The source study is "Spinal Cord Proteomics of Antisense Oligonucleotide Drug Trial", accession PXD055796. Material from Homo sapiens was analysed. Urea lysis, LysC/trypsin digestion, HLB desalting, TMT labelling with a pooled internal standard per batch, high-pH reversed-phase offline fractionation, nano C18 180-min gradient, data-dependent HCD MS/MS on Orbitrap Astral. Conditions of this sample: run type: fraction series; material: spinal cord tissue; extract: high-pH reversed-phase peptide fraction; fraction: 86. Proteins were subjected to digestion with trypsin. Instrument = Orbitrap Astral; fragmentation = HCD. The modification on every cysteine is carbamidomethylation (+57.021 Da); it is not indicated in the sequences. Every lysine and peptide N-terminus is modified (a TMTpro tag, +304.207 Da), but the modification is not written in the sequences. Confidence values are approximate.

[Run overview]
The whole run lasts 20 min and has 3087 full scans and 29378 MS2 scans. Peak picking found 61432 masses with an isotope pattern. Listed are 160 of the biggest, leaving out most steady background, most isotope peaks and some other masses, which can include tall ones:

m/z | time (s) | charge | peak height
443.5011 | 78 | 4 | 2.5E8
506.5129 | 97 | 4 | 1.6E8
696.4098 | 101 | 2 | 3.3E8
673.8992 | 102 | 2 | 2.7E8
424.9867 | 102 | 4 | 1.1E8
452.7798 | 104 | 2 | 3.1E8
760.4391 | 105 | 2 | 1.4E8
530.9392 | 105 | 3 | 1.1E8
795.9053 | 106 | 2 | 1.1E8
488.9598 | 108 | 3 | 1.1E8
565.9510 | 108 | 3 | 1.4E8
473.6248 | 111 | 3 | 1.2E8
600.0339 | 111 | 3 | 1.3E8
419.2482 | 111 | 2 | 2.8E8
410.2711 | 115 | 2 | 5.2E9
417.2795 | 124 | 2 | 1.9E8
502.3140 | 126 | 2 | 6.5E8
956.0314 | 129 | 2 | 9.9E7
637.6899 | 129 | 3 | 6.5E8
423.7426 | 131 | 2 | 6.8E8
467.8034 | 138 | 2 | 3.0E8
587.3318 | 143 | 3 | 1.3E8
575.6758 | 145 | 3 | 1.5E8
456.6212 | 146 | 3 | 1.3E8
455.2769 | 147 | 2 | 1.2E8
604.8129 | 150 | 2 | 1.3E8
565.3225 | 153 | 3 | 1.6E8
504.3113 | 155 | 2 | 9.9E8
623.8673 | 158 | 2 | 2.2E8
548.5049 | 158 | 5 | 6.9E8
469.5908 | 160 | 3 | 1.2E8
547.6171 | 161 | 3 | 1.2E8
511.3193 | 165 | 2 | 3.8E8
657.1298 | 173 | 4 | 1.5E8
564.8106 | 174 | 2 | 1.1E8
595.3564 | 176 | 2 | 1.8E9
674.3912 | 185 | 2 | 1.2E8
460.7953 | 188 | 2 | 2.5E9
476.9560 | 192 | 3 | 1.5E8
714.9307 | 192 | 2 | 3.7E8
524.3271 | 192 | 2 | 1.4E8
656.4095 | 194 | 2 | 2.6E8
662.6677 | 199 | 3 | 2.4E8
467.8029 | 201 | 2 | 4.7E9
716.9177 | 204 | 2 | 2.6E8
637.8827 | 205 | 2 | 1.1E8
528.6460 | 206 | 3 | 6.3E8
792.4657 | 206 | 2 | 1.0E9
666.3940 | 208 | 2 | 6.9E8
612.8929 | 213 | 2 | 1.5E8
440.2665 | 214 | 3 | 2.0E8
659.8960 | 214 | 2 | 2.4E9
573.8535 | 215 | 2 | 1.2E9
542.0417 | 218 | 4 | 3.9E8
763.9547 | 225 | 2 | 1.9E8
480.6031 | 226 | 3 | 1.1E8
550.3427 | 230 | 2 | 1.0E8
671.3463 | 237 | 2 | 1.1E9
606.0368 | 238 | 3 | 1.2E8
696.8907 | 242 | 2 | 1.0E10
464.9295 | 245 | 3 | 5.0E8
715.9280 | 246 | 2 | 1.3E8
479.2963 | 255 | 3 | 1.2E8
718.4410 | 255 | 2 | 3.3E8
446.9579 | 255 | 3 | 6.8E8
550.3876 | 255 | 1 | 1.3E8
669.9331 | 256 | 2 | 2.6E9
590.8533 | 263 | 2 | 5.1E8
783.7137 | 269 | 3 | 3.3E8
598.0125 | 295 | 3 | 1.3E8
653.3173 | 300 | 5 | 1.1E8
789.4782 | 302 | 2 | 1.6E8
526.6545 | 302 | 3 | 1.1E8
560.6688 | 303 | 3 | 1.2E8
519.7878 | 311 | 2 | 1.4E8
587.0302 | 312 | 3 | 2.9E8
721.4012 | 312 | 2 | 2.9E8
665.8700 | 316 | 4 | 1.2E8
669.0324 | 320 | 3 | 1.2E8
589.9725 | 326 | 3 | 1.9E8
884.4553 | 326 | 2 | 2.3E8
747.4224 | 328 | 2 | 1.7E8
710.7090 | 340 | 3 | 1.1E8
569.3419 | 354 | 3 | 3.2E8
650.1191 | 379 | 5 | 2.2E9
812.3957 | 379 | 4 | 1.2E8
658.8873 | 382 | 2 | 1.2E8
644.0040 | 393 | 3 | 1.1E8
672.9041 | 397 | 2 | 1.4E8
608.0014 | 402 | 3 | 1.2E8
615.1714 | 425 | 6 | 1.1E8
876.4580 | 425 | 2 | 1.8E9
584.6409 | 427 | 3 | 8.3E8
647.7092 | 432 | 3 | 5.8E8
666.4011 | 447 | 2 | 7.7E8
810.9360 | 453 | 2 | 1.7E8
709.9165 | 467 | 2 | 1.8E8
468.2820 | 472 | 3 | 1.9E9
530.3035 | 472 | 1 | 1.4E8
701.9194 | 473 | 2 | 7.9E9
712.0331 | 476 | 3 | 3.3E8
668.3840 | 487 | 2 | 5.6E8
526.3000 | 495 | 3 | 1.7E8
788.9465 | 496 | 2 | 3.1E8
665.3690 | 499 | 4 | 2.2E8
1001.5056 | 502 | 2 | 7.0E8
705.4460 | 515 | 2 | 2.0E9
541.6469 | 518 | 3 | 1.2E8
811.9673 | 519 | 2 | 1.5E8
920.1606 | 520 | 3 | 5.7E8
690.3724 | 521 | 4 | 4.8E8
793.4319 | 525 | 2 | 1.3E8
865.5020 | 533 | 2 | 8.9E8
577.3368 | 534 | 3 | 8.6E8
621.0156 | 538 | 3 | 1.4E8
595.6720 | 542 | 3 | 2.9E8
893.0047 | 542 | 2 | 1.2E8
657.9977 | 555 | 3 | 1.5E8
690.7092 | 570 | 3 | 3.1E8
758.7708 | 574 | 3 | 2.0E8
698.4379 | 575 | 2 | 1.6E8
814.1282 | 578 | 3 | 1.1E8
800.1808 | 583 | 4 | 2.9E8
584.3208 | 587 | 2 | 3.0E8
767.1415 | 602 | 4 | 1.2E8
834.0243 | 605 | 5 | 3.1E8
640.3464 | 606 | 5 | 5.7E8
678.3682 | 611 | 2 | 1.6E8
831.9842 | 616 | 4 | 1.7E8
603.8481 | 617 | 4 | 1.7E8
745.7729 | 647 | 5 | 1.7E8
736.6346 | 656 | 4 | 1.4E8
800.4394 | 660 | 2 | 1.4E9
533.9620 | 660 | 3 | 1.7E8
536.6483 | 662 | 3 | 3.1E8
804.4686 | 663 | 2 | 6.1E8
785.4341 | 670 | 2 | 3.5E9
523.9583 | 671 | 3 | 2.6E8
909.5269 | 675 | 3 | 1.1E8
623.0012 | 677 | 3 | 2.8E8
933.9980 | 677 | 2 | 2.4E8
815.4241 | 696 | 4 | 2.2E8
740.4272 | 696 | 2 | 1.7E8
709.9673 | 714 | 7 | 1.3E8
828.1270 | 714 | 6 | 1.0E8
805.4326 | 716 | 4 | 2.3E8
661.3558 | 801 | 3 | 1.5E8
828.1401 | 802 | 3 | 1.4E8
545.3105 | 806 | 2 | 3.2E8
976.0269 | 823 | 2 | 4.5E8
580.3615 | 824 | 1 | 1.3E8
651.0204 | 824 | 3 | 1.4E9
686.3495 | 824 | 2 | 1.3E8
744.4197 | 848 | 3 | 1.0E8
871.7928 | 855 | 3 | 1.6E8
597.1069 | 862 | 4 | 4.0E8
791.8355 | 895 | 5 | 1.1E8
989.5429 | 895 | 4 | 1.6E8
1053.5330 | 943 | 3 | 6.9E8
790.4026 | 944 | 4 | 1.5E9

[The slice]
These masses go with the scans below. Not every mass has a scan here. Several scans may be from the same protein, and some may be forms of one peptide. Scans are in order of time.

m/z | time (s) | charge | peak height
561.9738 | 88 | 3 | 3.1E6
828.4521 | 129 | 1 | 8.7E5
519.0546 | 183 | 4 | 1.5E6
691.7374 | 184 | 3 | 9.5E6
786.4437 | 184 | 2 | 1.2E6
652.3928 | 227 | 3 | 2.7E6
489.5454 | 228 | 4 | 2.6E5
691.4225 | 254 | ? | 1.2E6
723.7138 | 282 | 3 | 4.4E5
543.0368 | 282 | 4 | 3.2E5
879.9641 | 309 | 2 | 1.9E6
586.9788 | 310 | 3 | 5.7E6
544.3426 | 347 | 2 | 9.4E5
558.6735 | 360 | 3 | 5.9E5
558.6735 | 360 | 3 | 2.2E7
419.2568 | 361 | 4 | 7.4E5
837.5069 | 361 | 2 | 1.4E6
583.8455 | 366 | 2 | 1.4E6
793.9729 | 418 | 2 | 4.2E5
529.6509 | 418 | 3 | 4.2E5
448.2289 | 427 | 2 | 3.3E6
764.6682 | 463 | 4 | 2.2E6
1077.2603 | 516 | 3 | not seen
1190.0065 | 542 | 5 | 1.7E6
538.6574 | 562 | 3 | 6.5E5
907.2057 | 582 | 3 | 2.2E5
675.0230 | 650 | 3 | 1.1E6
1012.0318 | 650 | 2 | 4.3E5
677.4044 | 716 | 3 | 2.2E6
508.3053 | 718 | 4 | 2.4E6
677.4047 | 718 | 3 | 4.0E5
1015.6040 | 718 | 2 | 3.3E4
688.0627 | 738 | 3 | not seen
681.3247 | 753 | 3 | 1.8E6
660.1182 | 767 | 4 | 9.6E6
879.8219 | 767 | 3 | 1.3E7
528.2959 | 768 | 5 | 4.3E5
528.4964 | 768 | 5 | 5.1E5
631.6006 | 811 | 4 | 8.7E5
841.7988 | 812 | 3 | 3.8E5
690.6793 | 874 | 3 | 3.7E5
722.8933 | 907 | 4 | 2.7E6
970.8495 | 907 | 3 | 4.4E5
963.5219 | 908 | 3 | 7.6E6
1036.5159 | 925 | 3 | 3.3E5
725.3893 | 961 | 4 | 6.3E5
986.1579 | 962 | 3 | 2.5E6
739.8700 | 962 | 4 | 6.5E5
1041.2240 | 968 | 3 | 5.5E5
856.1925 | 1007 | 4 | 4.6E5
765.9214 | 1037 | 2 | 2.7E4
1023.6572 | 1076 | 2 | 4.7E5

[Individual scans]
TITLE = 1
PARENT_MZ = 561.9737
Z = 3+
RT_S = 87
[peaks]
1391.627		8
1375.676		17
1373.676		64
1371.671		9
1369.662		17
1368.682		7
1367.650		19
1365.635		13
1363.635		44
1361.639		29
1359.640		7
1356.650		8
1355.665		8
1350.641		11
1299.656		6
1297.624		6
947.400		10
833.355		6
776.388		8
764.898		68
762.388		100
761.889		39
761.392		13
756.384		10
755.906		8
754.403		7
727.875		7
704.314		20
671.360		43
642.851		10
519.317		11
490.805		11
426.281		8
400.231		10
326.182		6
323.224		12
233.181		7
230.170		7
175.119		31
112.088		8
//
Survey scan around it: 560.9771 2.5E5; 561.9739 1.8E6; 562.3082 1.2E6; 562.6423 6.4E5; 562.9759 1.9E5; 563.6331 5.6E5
Candidates: {"KNEGSCGPAR": "high"}
Source protein: StAR-related lipid transfer protein 7, mitochondrial (STARD7, Q9NQZ5)
Assigned peaks: R-NH3 immonium (112.09); y1 (175.12); y3-NH3 (326.18); y4 (400.23); b2^2 (426.28); b3^2 (490.81); b4^2 (519.32); b6^2 (642.85); b7^2 (671.36); y7 (704.31); y8 (833.36); y9 (947.40)

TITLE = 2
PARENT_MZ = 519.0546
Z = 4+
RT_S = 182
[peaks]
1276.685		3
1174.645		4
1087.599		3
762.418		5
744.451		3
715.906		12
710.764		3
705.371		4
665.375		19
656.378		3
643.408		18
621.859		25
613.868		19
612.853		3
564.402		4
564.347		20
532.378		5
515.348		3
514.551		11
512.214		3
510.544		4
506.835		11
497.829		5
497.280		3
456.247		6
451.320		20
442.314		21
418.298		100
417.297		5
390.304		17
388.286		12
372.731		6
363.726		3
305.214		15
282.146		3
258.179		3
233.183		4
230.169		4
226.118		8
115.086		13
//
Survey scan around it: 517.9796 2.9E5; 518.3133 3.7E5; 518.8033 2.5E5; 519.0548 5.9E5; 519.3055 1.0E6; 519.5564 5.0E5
Candidates: {"LPQTSDDEKK": "high"}
Source protein: SRA stem-loop-interacting RNA-binding protein, mitochondrial (SLIRP, Q9GZT3)
Assigned peaks: int. PQ (226.12); tag ion (305.21); a1 (390.30); b1 (418.30); y2^2 (442.31); y1 (451.32); y3-H2O^2 (497.83); y3^2 (506.84); p-H2O^4 (514.55); b2 (515.35); y4^2 (564.35); y5-H2O^2 (612.85); y5^2 (621.86); b3 (643.41); y6-H2O^2 (656.38); y6^2 (665.38); y7^2 (715.91); b4 (744.45)

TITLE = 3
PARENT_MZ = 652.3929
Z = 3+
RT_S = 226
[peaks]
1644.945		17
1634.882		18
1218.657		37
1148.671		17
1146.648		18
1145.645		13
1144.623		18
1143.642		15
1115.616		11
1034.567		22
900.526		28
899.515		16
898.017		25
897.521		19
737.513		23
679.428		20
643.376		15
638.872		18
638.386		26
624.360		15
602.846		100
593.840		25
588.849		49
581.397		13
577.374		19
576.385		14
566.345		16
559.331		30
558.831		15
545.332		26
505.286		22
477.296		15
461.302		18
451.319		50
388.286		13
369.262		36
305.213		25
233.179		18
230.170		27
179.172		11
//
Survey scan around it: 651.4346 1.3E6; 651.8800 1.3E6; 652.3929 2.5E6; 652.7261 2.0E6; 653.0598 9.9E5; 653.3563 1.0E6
Candidates: {"KPSPEELDK": "high"}
Source protein: Ubiquitin-associated domain-containing protein 1 (UBAC1, Q9BSL1)
Assigned peaks: tag ion (305.21); b1^2 (369.26); y1 (451.32); b3^2 (461.30); y2 (566.35); b6^2 (638.87); y3 (679.43); b1 (737.51); y6 (1034.57); y8 (1218.66)

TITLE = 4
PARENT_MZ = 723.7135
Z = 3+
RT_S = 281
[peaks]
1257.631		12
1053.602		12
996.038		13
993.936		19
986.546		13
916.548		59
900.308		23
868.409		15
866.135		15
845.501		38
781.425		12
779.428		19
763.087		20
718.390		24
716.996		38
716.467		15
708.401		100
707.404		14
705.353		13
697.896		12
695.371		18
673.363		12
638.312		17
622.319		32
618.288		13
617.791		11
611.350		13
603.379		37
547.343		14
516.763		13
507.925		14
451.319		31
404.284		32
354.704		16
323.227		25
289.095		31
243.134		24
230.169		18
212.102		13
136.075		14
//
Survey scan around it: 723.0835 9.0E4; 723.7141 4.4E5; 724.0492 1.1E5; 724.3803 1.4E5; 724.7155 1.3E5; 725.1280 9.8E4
Candidates: {"VAQLEAQCQEPCK": "high"}
Source protein: Fibrinogen gamma chain (FGG, P02679)
Assigned peaks: int. LE (243.13); int. QC (289.10); y3^2 (354.70); b1 (404.28); y1 (451.32); b3 (603.38); y2 (611.35); y7-H2O^2 (618.29); y3 (708.40); b4 (716.47); b5 (845.50); b6 (916.55)

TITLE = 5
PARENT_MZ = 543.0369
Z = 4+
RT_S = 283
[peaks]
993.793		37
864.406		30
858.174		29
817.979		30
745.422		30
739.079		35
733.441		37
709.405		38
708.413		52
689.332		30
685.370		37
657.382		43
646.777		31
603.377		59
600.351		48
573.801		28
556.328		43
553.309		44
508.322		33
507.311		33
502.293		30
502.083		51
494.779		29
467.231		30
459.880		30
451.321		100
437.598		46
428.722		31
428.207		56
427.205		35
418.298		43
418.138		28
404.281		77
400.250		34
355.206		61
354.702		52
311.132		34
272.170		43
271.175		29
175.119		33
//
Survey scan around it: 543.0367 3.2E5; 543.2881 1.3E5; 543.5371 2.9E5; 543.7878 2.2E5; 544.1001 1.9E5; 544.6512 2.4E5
Same neutral mass as scan 4, in a different charge state and at about the same time. Shared peaks include scan 4's b1, b3, y1, y3 and y3^2.
Candidates: {"VAQLEAQCQEPCK": "fairly high"}
Source protein: Fibrinogen gamma chain (FGG, P02679)
Assigned peaks: y3^2 (354.70); b1 (404.28); int. CQE (418.14); y1 (451.32); b3 (603.38); y3 (708.41)

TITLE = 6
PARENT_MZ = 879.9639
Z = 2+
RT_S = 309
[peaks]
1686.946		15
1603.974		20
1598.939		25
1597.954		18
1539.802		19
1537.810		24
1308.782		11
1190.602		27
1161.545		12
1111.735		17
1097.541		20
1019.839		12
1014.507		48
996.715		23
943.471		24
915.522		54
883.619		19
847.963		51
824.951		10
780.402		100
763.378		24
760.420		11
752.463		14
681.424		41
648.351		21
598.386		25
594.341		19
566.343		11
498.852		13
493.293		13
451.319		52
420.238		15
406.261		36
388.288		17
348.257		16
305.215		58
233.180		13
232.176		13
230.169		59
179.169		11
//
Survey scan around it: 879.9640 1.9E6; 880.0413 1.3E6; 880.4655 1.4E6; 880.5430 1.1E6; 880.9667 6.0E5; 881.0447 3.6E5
Candidates: {"TSTADYAM[Oxidation]FK": "high"}
Source protein: Fibrinogen gamma chain (FGG, P02679)
Assigned peaks: tag ion (305.22); b1 (406.26); y1 (451.32); b2 (493.29); a3 (566.34); b3 (594.34); y2 (598.39); y3-CH4SO (681.42); y4-CH4SO (752.46); b5 (780.40); p-CH4SO^2 (847.96); y5-CH4SO (915.52); b6 (943.47); b7 (1014.51); b8-CH4SO (1097.54); b8 (1161.55)

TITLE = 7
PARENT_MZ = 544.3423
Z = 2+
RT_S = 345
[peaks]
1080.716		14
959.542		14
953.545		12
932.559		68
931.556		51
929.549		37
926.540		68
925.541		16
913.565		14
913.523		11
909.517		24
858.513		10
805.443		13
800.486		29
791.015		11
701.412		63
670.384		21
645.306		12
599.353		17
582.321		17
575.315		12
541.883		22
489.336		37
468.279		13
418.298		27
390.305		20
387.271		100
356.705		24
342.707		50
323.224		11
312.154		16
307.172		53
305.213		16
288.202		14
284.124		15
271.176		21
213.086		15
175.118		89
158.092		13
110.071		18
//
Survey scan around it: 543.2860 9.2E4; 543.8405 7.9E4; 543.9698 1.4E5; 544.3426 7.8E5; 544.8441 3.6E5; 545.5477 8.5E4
Candidates: {"IAPDVLR": "fairly high"}
Source protein: AP-3 complex subunit beta-2 (AP3B2, Q13367) (or a close relative)
Assigned peaks: y1-NH3 (158.09); y1 (175.12); int. PD (213.09); y2-NH3 (271.18); int. APD (284.12); y2 (288.20); tag ion (305.21); int. PDV (312.15); y3 (387.27); a1 (390.31); b1 (418.30); b2 (489.34); y5-NH3 (582.32); y5 (599.35); y6 (670.38); b4 (701.41); b5 (800.49); b6 (913.57)

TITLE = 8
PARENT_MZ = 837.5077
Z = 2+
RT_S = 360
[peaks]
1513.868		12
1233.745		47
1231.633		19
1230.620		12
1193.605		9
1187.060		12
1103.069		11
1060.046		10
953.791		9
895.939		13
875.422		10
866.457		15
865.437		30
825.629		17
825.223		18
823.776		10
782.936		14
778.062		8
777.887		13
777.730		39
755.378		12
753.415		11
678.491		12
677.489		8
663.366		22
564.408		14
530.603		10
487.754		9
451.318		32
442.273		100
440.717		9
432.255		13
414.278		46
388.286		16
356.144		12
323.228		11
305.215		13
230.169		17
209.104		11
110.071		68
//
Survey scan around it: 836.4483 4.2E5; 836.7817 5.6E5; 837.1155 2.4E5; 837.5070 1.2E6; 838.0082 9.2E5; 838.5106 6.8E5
Candidates: {"HPEELSLLK": "fairly high"}
Source protein: Fermitin family homolog 2 (FERMT2, Q96AC1)
Assigned peaks: H immonium (110.07); tag ion (305.22); int. PEE (356.14); a1 (414.28); b1 (442.27); y1 (451.32); y2 (564.41); y3 (677.49)

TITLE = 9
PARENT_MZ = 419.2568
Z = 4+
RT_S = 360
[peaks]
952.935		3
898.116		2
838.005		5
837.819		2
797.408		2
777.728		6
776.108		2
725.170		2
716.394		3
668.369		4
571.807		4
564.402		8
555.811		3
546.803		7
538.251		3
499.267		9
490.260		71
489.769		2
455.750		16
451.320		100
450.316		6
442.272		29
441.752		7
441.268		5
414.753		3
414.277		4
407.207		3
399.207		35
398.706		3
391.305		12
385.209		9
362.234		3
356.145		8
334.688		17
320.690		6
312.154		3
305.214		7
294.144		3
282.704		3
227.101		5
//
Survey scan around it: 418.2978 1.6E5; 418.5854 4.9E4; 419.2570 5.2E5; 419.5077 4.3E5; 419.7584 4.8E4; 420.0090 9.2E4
The same neutral mass as scan 8, in a different charge state and at about the same time. Recurring here: that scan's b1, y1 and y2.
Candidates: {"HPEELSLLK": "high"}
Source protein: Fermitin family homolog 2 (FERMT2, Q96AC1)
Assigned peaks: int. PE (227.10); y2^2 (282.70); tag ion (305.21); b3^2 (334.69); int. PEE (356.15); b4^2 (399.21); a1 (414.28); p-H2O^4 (414.75); b1 (442.27); y1 (451.32); b5^2 (455.75); b6-H2O^2 (490.26); b6^2 (499.27); b7-H2O^2 (546.80); b7^2 (555.81); y2 (564.40); b3 (668.37); b4 (797.41)

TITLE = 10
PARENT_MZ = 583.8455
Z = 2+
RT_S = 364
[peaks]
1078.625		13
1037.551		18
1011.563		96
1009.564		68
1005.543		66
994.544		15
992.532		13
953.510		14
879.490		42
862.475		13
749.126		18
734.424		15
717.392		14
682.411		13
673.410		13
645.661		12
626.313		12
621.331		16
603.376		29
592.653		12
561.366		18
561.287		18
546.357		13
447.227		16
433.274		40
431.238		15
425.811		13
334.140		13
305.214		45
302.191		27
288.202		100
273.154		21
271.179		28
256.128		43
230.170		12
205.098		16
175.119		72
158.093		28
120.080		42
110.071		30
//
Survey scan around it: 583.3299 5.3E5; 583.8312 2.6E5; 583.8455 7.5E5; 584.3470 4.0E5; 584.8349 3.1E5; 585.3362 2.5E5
Candidates: {"QIGFEIR": "high"}
Source protein: Dedicator of cytokinesis protein 1 (DOCK1, Q14185)
Assigned peaks: F immonium (120.08); y1-NH3 (158.09); y1 (175.12); int. GF (205.10); y2-NH3 (271.18); y2 (288.20); tag ion (305.21); int. GFE (334.14); b1 (433.27); int. IGFE (447.23); b2 (546.36); b3 (603.38); y5 (621.33); y6-NH3 (717.39); y6 (734.42); b5-NH3 (862.48); b5 (879.49)

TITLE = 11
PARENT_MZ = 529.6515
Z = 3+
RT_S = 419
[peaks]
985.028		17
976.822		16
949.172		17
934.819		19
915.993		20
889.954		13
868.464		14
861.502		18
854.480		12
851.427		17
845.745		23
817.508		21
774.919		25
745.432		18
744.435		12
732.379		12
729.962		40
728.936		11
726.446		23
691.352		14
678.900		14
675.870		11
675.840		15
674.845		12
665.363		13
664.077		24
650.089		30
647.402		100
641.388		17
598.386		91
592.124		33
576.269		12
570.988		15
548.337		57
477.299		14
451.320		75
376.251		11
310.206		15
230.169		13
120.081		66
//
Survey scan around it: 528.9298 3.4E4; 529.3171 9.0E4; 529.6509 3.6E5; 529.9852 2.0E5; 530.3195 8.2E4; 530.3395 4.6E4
Candidates: {"ATAVVDGAFK": "high"}
Source protein: Peroxiredoxin-2 (PRDX2, P32119)
Assigned peaks: F immonium (120.08); b1 (376.25); y1 (451.32); b2 (477.30); b3 (548.34); y2 (598.39); b4 (647.40); y4 (726.45); b6 (861.50)

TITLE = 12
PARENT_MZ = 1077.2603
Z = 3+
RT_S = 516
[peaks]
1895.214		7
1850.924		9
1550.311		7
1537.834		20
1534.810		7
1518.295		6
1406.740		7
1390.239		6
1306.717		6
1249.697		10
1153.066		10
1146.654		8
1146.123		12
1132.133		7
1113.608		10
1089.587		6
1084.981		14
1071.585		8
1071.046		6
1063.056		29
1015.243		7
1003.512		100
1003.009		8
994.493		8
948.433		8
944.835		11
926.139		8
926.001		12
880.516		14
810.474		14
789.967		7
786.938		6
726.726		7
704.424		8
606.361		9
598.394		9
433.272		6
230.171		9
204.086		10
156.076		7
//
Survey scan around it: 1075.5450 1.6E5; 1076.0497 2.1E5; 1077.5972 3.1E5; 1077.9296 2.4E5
Candidates: {"IAEDDGKPRPAFSNALEPDFK": "fairly high"}
Source protein: Dystroglycan 1 (DAG1, Q14118)
Assigned peaks: y2 (598.39); b9-H2O^2 (786.94); y4 (810.47); p-NH3^3 (1071.59); b15^2 (1089.59); b16^2 (1146.12); y18^2 (1306.72); b20^2 (1390.24); y20^2 (1406.74)

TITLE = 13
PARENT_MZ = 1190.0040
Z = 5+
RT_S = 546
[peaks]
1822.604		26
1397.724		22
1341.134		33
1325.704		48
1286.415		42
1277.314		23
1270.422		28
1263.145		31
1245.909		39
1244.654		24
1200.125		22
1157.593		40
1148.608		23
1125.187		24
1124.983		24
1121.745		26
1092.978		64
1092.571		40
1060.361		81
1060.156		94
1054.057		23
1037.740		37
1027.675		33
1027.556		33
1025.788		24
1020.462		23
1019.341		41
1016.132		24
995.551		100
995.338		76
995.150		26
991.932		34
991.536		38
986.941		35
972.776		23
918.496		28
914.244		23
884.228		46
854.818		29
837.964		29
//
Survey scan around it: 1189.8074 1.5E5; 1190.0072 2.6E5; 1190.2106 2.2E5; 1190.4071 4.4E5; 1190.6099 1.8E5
Candidates: no peptide assigned

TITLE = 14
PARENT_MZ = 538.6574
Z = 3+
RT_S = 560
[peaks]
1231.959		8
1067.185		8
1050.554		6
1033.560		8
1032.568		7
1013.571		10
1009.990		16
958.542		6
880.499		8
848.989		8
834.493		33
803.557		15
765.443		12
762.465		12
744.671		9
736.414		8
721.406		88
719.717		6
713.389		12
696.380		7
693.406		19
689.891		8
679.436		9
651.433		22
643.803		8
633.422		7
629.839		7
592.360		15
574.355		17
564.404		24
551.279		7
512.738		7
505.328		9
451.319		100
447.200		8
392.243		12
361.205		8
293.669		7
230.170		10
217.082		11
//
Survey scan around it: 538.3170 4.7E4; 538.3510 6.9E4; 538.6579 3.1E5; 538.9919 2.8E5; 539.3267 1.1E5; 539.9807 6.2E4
Candidates: {"SLSELESLK": "high"}
Source protein: Oxysterol-binding protein 1 (OSBP, P22059)
Assigned peaks: int. SE (217.08); b1 (392.24); y1 (451.32); b2 (505.33); y2 (564.40); b3-H2O (574.36); b3 (592.36); y3-H2O (633.42); y3 (651.43); a4 (693.41); b4 (721.41); y4-H2O (762.47); b5 (834.49); b7-H2O (1032.57); b7 (1050.55)

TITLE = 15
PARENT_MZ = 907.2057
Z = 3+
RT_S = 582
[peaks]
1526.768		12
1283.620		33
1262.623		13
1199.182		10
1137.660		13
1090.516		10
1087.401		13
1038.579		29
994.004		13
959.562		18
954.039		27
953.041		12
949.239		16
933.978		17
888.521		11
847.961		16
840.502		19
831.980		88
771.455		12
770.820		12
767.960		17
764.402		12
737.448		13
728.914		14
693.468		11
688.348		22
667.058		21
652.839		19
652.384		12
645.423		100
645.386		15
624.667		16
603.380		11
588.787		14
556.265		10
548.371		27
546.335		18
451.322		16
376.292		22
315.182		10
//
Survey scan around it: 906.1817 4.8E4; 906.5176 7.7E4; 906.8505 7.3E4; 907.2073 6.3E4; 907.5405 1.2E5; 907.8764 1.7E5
Candidates: {"EAGKPLSIEEIEVAPPK": "fairly high"}
Source protein: Alcohol dehydrogenase class-3 (ADH5, P11766)
Assigned peaks: y1 (451.32); b5^2 (546.34); y2 (548.37); y3 (645.42); b10^2 (831.98); b11^2 (888.52); b12^2 (953.04)

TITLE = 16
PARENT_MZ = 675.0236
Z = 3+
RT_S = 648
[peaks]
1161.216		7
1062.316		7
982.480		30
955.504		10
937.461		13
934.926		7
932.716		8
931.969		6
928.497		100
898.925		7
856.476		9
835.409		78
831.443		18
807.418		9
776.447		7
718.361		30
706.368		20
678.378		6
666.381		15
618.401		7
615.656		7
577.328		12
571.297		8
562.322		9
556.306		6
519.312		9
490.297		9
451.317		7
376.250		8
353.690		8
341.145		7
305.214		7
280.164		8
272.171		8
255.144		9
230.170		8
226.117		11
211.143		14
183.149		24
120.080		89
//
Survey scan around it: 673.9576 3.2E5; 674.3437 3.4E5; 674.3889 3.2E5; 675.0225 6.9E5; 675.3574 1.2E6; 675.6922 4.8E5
Candidates: {"ANSEEFIPIFANNPR": "high"}
Source protein: Vacuolar protein sorting-associated protein 11 homolog (VPS11, Q9H270)
Assigned peaks: F immonium (120.08); int. IP-CO (183.15); int. IP (211.14); y2-NH3 (255.14); y2 (272.17); tag ion (305.21); b1 (376.25); b2 (490.30); y5 (571.30); b3 (577.33); a4 (678.38); b4 (706.37); y6 (718.36); a5 (807.42); y7 (831.44); b5 (835.41); y8 (928.50); b6 (982.48)

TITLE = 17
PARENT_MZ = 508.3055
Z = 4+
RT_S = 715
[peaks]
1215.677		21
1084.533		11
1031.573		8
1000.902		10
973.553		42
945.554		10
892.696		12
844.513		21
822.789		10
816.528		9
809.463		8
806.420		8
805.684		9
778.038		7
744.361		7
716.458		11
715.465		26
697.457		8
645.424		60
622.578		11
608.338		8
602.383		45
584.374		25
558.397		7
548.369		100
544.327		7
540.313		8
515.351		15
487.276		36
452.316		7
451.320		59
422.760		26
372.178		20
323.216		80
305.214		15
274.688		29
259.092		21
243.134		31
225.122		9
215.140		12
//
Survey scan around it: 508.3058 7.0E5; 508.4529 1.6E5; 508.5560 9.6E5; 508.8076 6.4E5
Relative to scan 15, the neutral mass is about 689.40 Da lighter. Shared peaks include scan 15's y1, y2 and y3.
Candidates: {"PLSIEEIEVAPPK": "high"}
Source protein: Alcohol dehydrogenase class-3 (ADH5, P11766)
Assigned peaks: int. IE-CO (215.14); int. IE-H2O (225.12); int. IE (243.13); int. EE (259.09); y2^2 (274.69); tag ion (305.21); y3^2 (323.22); int. IEE (372.18); y1 (451.32); b2 (515.35); y2 (548.37); b3-H2O (584.37); b3 (602.38); y3 (645.42); b4-H2O (697.46); b4 (715.47); y4 (716.46); b5 (844.51); a6 (945.55); b6 (973.55); b8 (1215.68)

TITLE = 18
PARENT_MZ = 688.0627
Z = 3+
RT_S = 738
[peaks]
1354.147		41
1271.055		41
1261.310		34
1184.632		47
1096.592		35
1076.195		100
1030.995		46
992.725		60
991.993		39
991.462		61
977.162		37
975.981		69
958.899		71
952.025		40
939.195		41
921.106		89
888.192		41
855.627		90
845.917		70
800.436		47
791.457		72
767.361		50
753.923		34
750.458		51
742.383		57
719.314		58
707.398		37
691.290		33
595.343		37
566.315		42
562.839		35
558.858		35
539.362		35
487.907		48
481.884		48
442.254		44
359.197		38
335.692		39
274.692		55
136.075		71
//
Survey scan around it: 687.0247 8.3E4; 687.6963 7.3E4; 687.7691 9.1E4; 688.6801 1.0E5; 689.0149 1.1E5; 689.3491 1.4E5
Candidates: {"MLELSAPELEPPK": "low"}
Source protein: Proprotein convertase subtilisin/kexin type 6 (PCSK6, P29122), if the peptide is right
Assigned peaks: y2^2 (274.69); b4 (791.46)

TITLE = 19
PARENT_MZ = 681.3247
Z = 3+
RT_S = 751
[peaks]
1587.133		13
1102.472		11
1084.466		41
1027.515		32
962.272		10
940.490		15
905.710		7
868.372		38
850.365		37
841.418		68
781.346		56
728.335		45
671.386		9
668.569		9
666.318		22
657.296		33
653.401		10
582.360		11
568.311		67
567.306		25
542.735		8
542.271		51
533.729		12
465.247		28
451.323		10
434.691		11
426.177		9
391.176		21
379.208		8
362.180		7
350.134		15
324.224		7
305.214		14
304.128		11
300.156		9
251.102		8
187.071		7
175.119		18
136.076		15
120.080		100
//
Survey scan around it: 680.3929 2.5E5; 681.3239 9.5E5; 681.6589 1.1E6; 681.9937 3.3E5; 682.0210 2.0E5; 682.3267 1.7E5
Candidates: {"CSNDSFSVIADYFGR": "high"}
Source protein: Vacuolar protein sorting-associated protein 11 homolog (VPS11, Q9H270)
Assigned peaks: F immonium (120.08); Y immonium (136.08); y1 (175.12); int. AD (187.07); int. IAD (300.16); tag ion (305.21); int. DSF (350.13); y3-NH3 (362.18); y3 (379.21); b1 (465.25); y4 (542.27); y5 (657.30); b3 (666.32); y6 (728.34); b4 (781.35); y7 (841.42); b5-H2O (850.37); b5 (868.37); y8 (940.49); y9 (1027.52); b7-H2O (1084.47); b7 (1102.47)

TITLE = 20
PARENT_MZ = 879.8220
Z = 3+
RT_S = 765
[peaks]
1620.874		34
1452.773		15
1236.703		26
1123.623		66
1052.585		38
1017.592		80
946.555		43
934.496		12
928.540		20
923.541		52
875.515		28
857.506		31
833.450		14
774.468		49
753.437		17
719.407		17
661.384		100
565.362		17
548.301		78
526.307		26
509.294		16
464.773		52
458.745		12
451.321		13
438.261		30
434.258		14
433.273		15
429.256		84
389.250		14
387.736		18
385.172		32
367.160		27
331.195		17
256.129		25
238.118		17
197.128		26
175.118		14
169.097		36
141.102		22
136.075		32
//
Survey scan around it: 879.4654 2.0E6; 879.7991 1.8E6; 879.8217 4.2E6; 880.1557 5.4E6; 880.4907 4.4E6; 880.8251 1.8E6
Candidates: {"QDLLTAAPASEIAEGLNLHTIR": "high"}
Source protein: ADP-ribosylation factor-like protein 3 (ARL3, P36405)
Assigned peaks: int. AP-CO (141.10); int. AP (169.10); y1 (175.12); int. PAS-H2O (238.12); int. PAS (256.13); int. PASE (385.17); y3 (389.25); b1 (433.27); y4 (526.31); b2 (548.30); b3 (661.38); y6 (753.44); b4 (774.47); b5-H2O (857.51); b5 (875.52); y8 (923.54); b6-H2O (928.54); b6 (946.56); b7 (1017.59); y9 (1052.59); y10 (1123.62); y11 (1236.70); y13 (1452.77); y15 (1620.87)

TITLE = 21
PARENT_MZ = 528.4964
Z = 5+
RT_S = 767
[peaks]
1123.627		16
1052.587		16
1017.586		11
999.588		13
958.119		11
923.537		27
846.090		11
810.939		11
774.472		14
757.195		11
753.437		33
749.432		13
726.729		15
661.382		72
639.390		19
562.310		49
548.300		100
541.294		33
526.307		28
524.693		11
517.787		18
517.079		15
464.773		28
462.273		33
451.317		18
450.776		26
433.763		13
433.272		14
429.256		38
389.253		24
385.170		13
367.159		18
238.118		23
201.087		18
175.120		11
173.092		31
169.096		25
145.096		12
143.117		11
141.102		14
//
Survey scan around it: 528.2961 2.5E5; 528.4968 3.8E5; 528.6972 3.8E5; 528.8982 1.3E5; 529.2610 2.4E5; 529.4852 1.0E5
Candidates: {"QDLLTAAPASEIAEGLNLHTIR via the M+1 peak": "high"}
Source protein: ADP-ribosylation factor-like protein 3 (ARL3, P36405)
Assigned peaks: int. AP-CO (141.10); int. TA-CO (145.10); int. AP (169.10); int. TA (173.09); y1 (175.12); int. AE (201.09); int. PASE (385.17); y3 (389.25); b1 (433.27); y7^2 (433.76); y8^2 (462.27); y9-H2O^2 (517.79); p-H2O^5 (524.69); y4 (526.31); b2 (548.30); y10^2 (562.31); y5 (639.39); b3 (661.38); y6 (753.44); b4 (774.47); y15^2 (810.94); y8 (923.54); b7-H2O (999.59); b7 (1017.59); y9 (1052.59); y10 (1123.63)

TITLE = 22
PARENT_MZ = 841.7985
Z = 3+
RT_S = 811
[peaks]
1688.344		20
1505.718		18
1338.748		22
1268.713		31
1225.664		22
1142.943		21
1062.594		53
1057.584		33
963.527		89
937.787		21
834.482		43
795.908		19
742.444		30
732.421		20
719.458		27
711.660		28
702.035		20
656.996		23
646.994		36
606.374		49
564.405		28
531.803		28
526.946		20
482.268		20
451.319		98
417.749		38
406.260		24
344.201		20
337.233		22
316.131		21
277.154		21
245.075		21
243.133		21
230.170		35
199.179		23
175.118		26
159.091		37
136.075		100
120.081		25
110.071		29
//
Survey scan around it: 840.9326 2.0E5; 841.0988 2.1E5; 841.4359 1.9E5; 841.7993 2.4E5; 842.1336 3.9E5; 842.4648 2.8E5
Candidates: {"TLSLDEVYLIDSGAQYK": "high"}
Source protein: Xaa-Pro aminopeptidase 1 (XPNPEP1, Q9NQW7)
Assigned peaks: Y immonium (136.08); int. DE (245.08); int. YL (277.15); b1 (406.26); y1 (451.32); b3 (606.37); b4 (719.46); y3 (742.44); b5 (834.48); b6 (963.53); b7 (1062.59); b8 (1225.66); b9 (1338.75)

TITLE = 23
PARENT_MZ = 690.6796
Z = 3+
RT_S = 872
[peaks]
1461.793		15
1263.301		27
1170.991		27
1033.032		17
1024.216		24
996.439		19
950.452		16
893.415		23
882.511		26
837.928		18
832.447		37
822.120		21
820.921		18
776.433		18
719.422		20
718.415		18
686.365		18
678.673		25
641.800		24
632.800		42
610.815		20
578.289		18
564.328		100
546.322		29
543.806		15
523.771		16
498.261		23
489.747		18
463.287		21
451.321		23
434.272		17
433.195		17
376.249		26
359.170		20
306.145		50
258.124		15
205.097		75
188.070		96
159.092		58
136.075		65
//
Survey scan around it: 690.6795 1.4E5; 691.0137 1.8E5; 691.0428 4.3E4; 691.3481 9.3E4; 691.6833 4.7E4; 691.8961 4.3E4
Candidates: {"ASTPNGYDNGIIWATW": "fairly high"}
Source protein: Fibrinogen gamma chain (FGG, P02679)
Assigned peaks: Y immonium (136.08); W immonium (159.09); y1 (205.10); int. WA (258.12); y2 (306.15); y3-H2O (359.17); b1 (376.25); b2 (463.29); b3-H2O (546.32); b3 (564.33); b6 (832.45)

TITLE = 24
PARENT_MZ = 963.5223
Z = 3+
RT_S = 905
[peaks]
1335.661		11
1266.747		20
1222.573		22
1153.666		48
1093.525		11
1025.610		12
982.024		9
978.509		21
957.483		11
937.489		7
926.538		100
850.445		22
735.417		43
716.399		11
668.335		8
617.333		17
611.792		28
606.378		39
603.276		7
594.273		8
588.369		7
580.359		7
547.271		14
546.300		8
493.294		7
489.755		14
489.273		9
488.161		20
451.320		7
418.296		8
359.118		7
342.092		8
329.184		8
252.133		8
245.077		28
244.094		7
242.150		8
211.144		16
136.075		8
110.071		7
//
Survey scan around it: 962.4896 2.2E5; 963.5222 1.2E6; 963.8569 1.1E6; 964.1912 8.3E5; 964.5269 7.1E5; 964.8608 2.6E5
Candidates: {"TSIEDQDELSSLLQVPLVAGTVNR": "high"}
Source protein: Eukaryotic translation initiation factor 6 (EIF6, P56537)
Assigned peaks: int. PL (211.14); int. LQ (242.15); int. DQ (244.09); int. ED (245.08); int. VAGT (329.18); int. DQD (359.12); int. EDQD (488.16); y4 (489.27); b2 (493.29); y5 (546.30); b3-H2O (588.37); b3 (606.38); y6 (617.33); y7 (716.40); b4 (735.42); b5 (850.45); y9 (926.54); b6 (978.51); y10 (1025.61); b7 (1093.53); y11 (1153.67); b8 (1222.57); y12 (1266.75); b9 (1335.66)

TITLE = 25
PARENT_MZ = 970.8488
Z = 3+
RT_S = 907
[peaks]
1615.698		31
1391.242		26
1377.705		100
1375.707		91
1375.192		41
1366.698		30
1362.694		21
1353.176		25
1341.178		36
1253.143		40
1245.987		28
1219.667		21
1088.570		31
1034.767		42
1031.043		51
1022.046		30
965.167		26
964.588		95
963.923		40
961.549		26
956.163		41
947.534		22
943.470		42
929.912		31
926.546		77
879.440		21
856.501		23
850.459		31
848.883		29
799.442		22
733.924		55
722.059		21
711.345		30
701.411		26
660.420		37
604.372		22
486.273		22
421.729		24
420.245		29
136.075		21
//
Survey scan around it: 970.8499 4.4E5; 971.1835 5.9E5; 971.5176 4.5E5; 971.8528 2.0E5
Candidates: {"TSIEDQDELSSLLQVPLVAGTVNR plus a sodium ion in place of a proton (+21.982 Da), site not determined": "very low"}
Source protein: Eukaryotic translation initiation factor 6 (EIF6, P56537), if the peptide is right
Assigned peaks: y14^2 (733.92); b5 (850.46); y9 (926.55); p-NH3^3 (965.17); y19-H2O^2 (1022.05); y19^2 (1031.04); y20^2 (1088.57); y23^2 (1253.14)

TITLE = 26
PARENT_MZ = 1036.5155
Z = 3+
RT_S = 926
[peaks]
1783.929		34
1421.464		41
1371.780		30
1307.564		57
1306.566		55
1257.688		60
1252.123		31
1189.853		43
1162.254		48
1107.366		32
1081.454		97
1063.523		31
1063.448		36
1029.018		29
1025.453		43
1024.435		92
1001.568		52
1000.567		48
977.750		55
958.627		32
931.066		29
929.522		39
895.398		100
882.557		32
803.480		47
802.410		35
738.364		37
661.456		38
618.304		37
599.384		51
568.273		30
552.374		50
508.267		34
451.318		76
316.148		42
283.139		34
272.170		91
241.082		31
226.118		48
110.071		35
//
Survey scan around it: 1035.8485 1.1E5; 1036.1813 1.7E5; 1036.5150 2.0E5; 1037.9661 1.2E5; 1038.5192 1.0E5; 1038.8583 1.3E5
Candidates: {"DCWEEGPQLDNSISGLAACVLTLPR via the M+2 peak": "fairly high"}
Source protein: Kelch-like protein 22 (KLHL22, Q53GT1)
Assigned peaks: y2 (272.17); int. GPQ (283.14); int. PQLDN (568.27); y5 (599.38); a3 (738.36); b4 (895.40); y8 (929.52); y9 (1000.57); y9 iso1 (1001.57); b5 (1024.44); b6-H2O (1063.45); b6 (1081.45); y12 (1257.69); b8 (1306.57); b8 iso1 (1307.56)

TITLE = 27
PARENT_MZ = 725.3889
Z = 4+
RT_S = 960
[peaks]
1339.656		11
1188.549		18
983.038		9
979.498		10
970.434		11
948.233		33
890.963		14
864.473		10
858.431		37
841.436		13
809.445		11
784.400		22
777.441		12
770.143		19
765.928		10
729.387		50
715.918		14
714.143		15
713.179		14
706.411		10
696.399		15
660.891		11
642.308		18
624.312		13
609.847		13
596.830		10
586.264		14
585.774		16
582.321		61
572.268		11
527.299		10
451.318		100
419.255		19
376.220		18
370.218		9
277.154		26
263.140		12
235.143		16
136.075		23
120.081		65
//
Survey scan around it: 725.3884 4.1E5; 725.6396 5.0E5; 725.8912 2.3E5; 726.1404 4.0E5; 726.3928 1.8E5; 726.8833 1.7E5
Candidates: {"NYFEN[Deamidated]TDILIYVIDSADRK": "very low", "NYFENTDILIYVIDSADRK via the M+1 peak": "very low"}
Source protein: ADP-ribosylation factor-like protein 3 (ARL3, P36405), if the peptide is right
Assigned peaks (top candidate): F immonium (120.08); Y immonium (136.08); int. YV-CO (235.14); int. YV (263.14); int. IY (277.15); y7^3 (370.22); int. IYV (376.22); b1 (419.26); y1 (451.32); b2 (582.32); b3 (729.39); b4 (858.43)

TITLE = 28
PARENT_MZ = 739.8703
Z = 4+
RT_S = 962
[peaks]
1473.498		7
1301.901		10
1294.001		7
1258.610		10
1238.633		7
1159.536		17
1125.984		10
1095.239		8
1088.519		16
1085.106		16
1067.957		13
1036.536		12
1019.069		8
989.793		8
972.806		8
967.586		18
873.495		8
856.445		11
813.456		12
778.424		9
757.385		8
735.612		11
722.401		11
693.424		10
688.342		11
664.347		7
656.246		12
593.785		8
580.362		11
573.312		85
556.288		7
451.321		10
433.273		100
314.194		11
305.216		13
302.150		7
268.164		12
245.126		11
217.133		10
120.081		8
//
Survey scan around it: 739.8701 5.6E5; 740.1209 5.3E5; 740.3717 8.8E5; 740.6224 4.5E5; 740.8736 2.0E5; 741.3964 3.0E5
Candidates: {"QPPWCDPLGPFVVGGEDLDPFGPR": "fairly high"}
Source protein: Proteasome inhibitor PI31 subunit (PSMF1, Q92530)
Assigned peaks: F immonium (120.08); int. PF-CO (217.13); int. PF (245.13); int. PLG (268.16); int. GPF (302.15); tag ion (305.22); b1 (433.27); y5-NH3 (556.29); y5 (573.31); int. PPWCD (656.25); y6 (688.34); p-NH3^4 (735.61); b4 (813.46); b6 (1088.52); y11 (1159.54); y12 (1258.61)

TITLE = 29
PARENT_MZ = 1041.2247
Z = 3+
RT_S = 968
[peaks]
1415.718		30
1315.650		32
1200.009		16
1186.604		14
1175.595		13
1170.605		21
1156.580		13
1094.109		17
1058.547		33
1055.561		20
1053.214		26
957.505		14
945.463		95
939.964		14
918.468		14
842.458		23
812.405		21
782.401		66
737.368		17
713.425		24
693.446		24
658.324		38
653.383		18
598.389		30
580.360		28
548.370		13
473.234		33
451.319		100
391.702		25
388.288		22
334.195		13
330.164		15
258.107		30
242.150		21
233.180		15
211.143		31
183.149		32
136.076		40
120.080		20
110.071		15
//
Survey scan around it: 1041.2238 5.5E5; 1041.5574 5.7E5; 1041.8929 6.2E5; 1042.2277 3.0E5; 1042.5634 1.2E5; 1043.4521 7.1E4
Candidates: {"TNFDYLQEVPILTLDVNEDFK": "high"}
Source protein: Deoxycytidine kinase (DCK, P27707)
Assigned peaks: F immonium (120.08); Y immonium (136.08); int. PI-CO (183.15); int. PI (211.14); int. LQ (242.15); int. QE (258.11); int. TLD (330.16); y1 (451.32); y2 (598.39); int. PILTLD (653.38); b4 (782.40); y4 (842.46); b5 (945.46); y6 (1055.56); b6 (1058.55); y7 (1170.61); b7 (1186.60); b8 (1315.65)

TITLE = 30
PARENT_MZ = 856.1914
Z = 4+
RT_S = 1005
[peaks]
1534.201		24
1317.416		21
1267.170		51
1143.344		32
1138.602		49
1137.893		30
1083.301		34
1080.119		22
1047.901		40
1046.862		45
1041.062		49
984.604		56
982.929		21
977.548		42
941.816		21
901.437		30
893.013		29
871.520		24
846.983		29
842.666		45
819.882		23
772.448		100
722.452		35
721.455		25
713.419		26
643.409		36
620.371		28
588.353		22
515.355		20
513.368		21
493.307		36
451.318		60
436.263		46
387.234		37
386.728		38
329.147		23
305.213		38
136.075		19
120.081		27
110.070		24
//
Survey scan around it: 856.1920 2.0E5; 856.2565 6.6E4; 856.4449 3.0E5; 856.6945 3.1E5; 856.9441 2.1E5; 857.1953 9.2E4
Candidates: {"PIQEVLIEMTDGGVDYSFECIGNVK": "fairly high"}
Source protein: Alcohol dehydrogenase class-3 (ADH5, P11766)
Assigned peaks: F immonium (120.08); Y immonium (136.08); tag ion (305.21); int. DGGV (329.15); y1 (451.32); b2 (515.36); b3 (643.41); y4 (721.46); b4 (772.45); b5 (871.52); y6-NH3 (977.55); b6 (984.60)

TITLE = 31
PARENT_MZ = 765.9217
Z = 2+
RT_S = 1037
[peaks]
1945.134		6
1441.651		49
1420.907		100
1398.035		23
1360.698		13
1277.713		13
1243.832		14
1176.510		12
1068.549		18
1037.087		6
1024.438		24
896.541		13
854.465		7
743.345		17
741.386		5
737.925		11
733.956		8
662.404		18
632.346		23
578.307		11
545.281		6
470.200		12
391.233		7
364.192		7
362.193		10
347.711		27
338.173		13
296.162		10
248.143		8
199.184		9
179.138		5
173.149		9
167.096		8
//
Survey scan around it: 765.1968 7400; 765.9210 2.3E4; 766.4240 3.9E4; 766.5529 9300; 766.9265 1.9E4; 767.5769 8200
Candidates: {"ASDYLVDLIAF": "low"}
Source protein: Exocyst complex component 6B (EXOC6B, Q9Y2D4), if the peptide is right
Assigned peaks: b3 (578.31); b4 (741.39); b5 (854.47); b7 (1068.55)

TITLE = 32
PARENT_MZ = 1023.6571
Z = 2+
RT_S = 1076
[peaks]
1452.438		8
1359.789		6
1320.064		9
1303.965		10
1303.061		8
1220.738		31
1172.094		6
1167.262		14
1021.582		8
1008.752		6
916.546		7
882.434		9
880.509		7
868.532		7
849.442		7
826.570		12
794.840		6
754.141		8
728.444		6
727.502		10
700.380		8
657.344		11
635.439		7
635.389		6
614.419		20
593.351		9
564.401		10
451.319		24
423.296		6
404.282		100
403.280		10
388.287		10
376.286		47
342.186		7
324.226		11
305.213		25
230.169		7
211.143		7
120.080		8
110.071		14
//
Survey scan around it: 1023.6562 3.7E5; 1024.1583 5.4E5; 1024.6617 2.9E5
Candidates: {"VPIIVPIMMLAIK": "high"}
Source protein: AP-3 complex subunit beta-2 (AP3B2, Q13367) (or a close relative)
Assigned peaks: int. PI (211.14); tag ion (305.21); int. PII (324.23); int. PIM (342.19); a1 (376.29); b1 (404.28); int. PIIV (423.30); y1 (451.32); y2 (564.40); b3 (614.42); y3 (635.44); int. PIMMLA (657.34); b4 (727.50); b5 (826.57); y8 (1220.74)

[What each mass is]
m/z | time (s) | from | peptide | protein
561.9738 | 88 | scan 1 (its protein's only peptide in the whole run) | KNEGSCGPAR | STARD7 (rests on one peptide)
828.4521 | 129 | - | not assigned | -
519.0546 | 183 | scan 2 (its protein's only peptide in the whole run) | LPQTSDDEKK | SLIRP (rests on one peptide)
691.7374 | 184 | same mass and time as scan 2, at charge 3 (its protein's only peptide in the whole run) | LPQTSDDEKK | SLIRP (rests on one peptide)
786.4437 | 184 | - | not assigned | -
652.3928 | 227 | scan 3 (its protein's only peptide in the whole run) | KPSPEELDK | UBAC1 (rests on one peptide)
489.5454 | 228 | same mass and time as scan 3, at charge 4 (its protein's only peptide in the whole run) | KPSPEELDK | UBAC1 (rests on one peptide)
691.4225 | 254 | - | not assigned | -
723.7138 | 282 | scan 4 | VAQLEAQCQEPCK | FGG
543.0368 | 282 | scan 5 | VAQLEAQCQEPCK | FGG
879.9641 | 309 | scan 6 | TSTADYAM[Oxidation]FK | FGG
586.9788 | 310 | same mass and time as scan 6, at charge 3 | TSTADYAM[Oxidation]FK | FGG
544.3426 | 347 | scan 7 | IAPDVLR | AP3B2 (or a close relative)
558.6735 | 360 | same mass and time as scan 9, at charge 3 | HPEELSLLK | FERMT2
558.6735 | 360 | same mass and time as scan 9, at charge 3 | HPEELSLLK | FERMT2
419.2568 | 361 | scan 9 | HPEELSLLK | FERMT2
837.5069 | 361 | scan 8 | HPEELSLLK | FERMT2
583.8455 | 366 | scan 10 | QIGFEIR | DOCK1
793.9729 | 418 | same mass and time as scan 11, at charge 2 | ATAVVDGAFK | PRDX2
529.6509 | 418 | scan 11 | ATAVVDGAFK | PRDX2
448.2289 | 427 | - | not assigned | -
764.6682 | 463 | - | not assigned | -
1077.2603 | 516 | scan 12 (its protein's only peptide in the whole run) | IAEDDGKPRPAFSNALEPDFK | DAG1 (rests on one peptide)
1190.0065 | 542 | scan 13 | not assigned | -
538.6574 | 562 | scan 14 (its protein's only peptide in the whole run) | SLSELESLK | OSBP (rests on one peptide)
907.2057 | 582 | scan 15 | EAGKPLSIEEIEVAPPK | ADH5
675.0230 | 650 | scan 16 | ANSEEFIPIFANNPR | VPS11
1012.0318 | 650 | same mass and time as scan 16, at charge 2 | ANSEEFIPIFANNPR | VPS11
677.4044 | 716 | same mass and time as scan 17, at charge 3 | PLSIEEIEVAPPK | ADH5
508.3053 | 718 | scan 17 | PLSIEEIEVAPPK | ADH5
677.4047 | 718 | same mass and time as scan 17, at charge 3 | PLSIEEIEVAPPK | ADH5
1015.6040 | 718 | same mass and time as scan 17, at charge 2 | PLSIEEIEVAPPK | ADH5
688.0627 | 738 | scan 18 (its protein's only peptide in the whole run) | MLELSAPELEPPK (uncertain) | PCSK6, if the peptide is right (rests on one peptide)
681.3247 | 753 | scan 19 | CSNDSFSVIADYFGR | VPS11
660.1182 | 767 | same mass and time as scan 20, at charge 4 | QDLLTAAPASEIAEGLNLHTIR | ARL3
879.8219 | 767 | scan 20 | QDLLTAAPASEIAEGLNLHTIR | ARL3
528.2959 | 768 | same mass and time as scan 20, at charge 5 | QDLLTAAPASEIAEGLNLHTIR | ARL3
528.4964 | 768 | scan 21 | QDLLTAAPASEIAEGLNLHTIR via the M+1 peak | ARL3
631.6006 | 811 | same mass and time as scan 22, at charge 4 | TLSLDEVYLIDSGAQYK | XPNPEP1
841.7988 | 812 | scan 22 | TLSLDEVYLIDSGAQYK | XPNPEP1
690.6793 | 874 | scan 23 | ASTPNGYDNGIIWATW | FGG
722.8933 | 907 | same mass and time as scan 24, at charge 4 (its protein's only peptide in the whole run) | TSIEDQDELSSLLQVPLVAGTVNR | EIF6 (rests on one peptide)
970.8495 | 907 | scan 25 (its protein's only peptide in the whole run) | TSIEDQDELSSLLQVPLVAGTVNR and a sodium ion in place of a proton (+21.982 Da), position not fixed by the fragments (only a guess) | EIF6, if the peptide is right (rests on one peptide)
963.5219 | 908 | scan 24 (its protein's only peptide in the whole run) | TSIEDQDELSSLLQVPLVAGTVNR | EIF6 (rests on one peptide)
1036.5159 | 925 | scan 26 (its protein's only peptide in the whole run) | DCWEEGPQLDNSISGLAACVLTLPR via the M+2 peak | KLHL22 (rests on one peptide)
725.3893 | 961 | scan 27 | NYFEN[Deamidated]TDILIYVIDSADRK (only a guess) | ARL3, if the peptide is right
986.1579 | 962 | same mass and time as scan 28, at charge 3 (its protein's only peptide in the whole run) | QPPWCDPLGPFVVGGEDLDPFGPR | PSMF1 (rests on one peptide)
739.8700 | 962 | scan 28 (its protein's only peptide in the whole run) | QPPWCDPLGPFVVGGEDLDPFGPR | PSMF1 (rests on one peptide)
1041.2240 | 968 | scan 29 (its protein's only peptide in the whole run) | TNFDYLQEVPILTLDVNEDFK | DCK (rests on one peptide)
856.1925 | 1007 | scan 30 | PIQEVLIEMTDGGVDYSFECIGNVK | ADH5
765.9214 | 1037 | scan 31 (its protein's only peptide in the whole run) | ASDYLVDLIAF (only a guess) | EXOC6B, if the peptide is right (rests on one peptide)
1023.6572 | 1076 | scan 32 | VPIIVPIMMLAIK | AP3B2 (or a close relative)

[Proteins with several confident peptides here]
- Scans 4, 5, 6 and 23: 3 peptides of Fibrinogen gamma chain (FGG, P02679). These scans cover residues 154-166, 283-292 and 383-398 of its 453 residues.
- Scans 7 and 32: 2 peptides of AP-3 complex subunit beta-2 (AP3B2, Q13367). These scans cover residues 139-151 and 518-524 of its 1082 residues. Each could also come from a close relative.
- Scans 15, 17 and 30: 3 peptides of Alcohol dehydrogenase class-3 (ADH5, P11766). These scans cover residues 15-31 and 249-273 of its 374 residues.
- Scans 16 and 19: 2 peptides of Vacuolar protein sorting-associated protein 11 homolog (VPS11, Q9H270). These scans cover residues 588-602 and 890-904 of its 941 residues.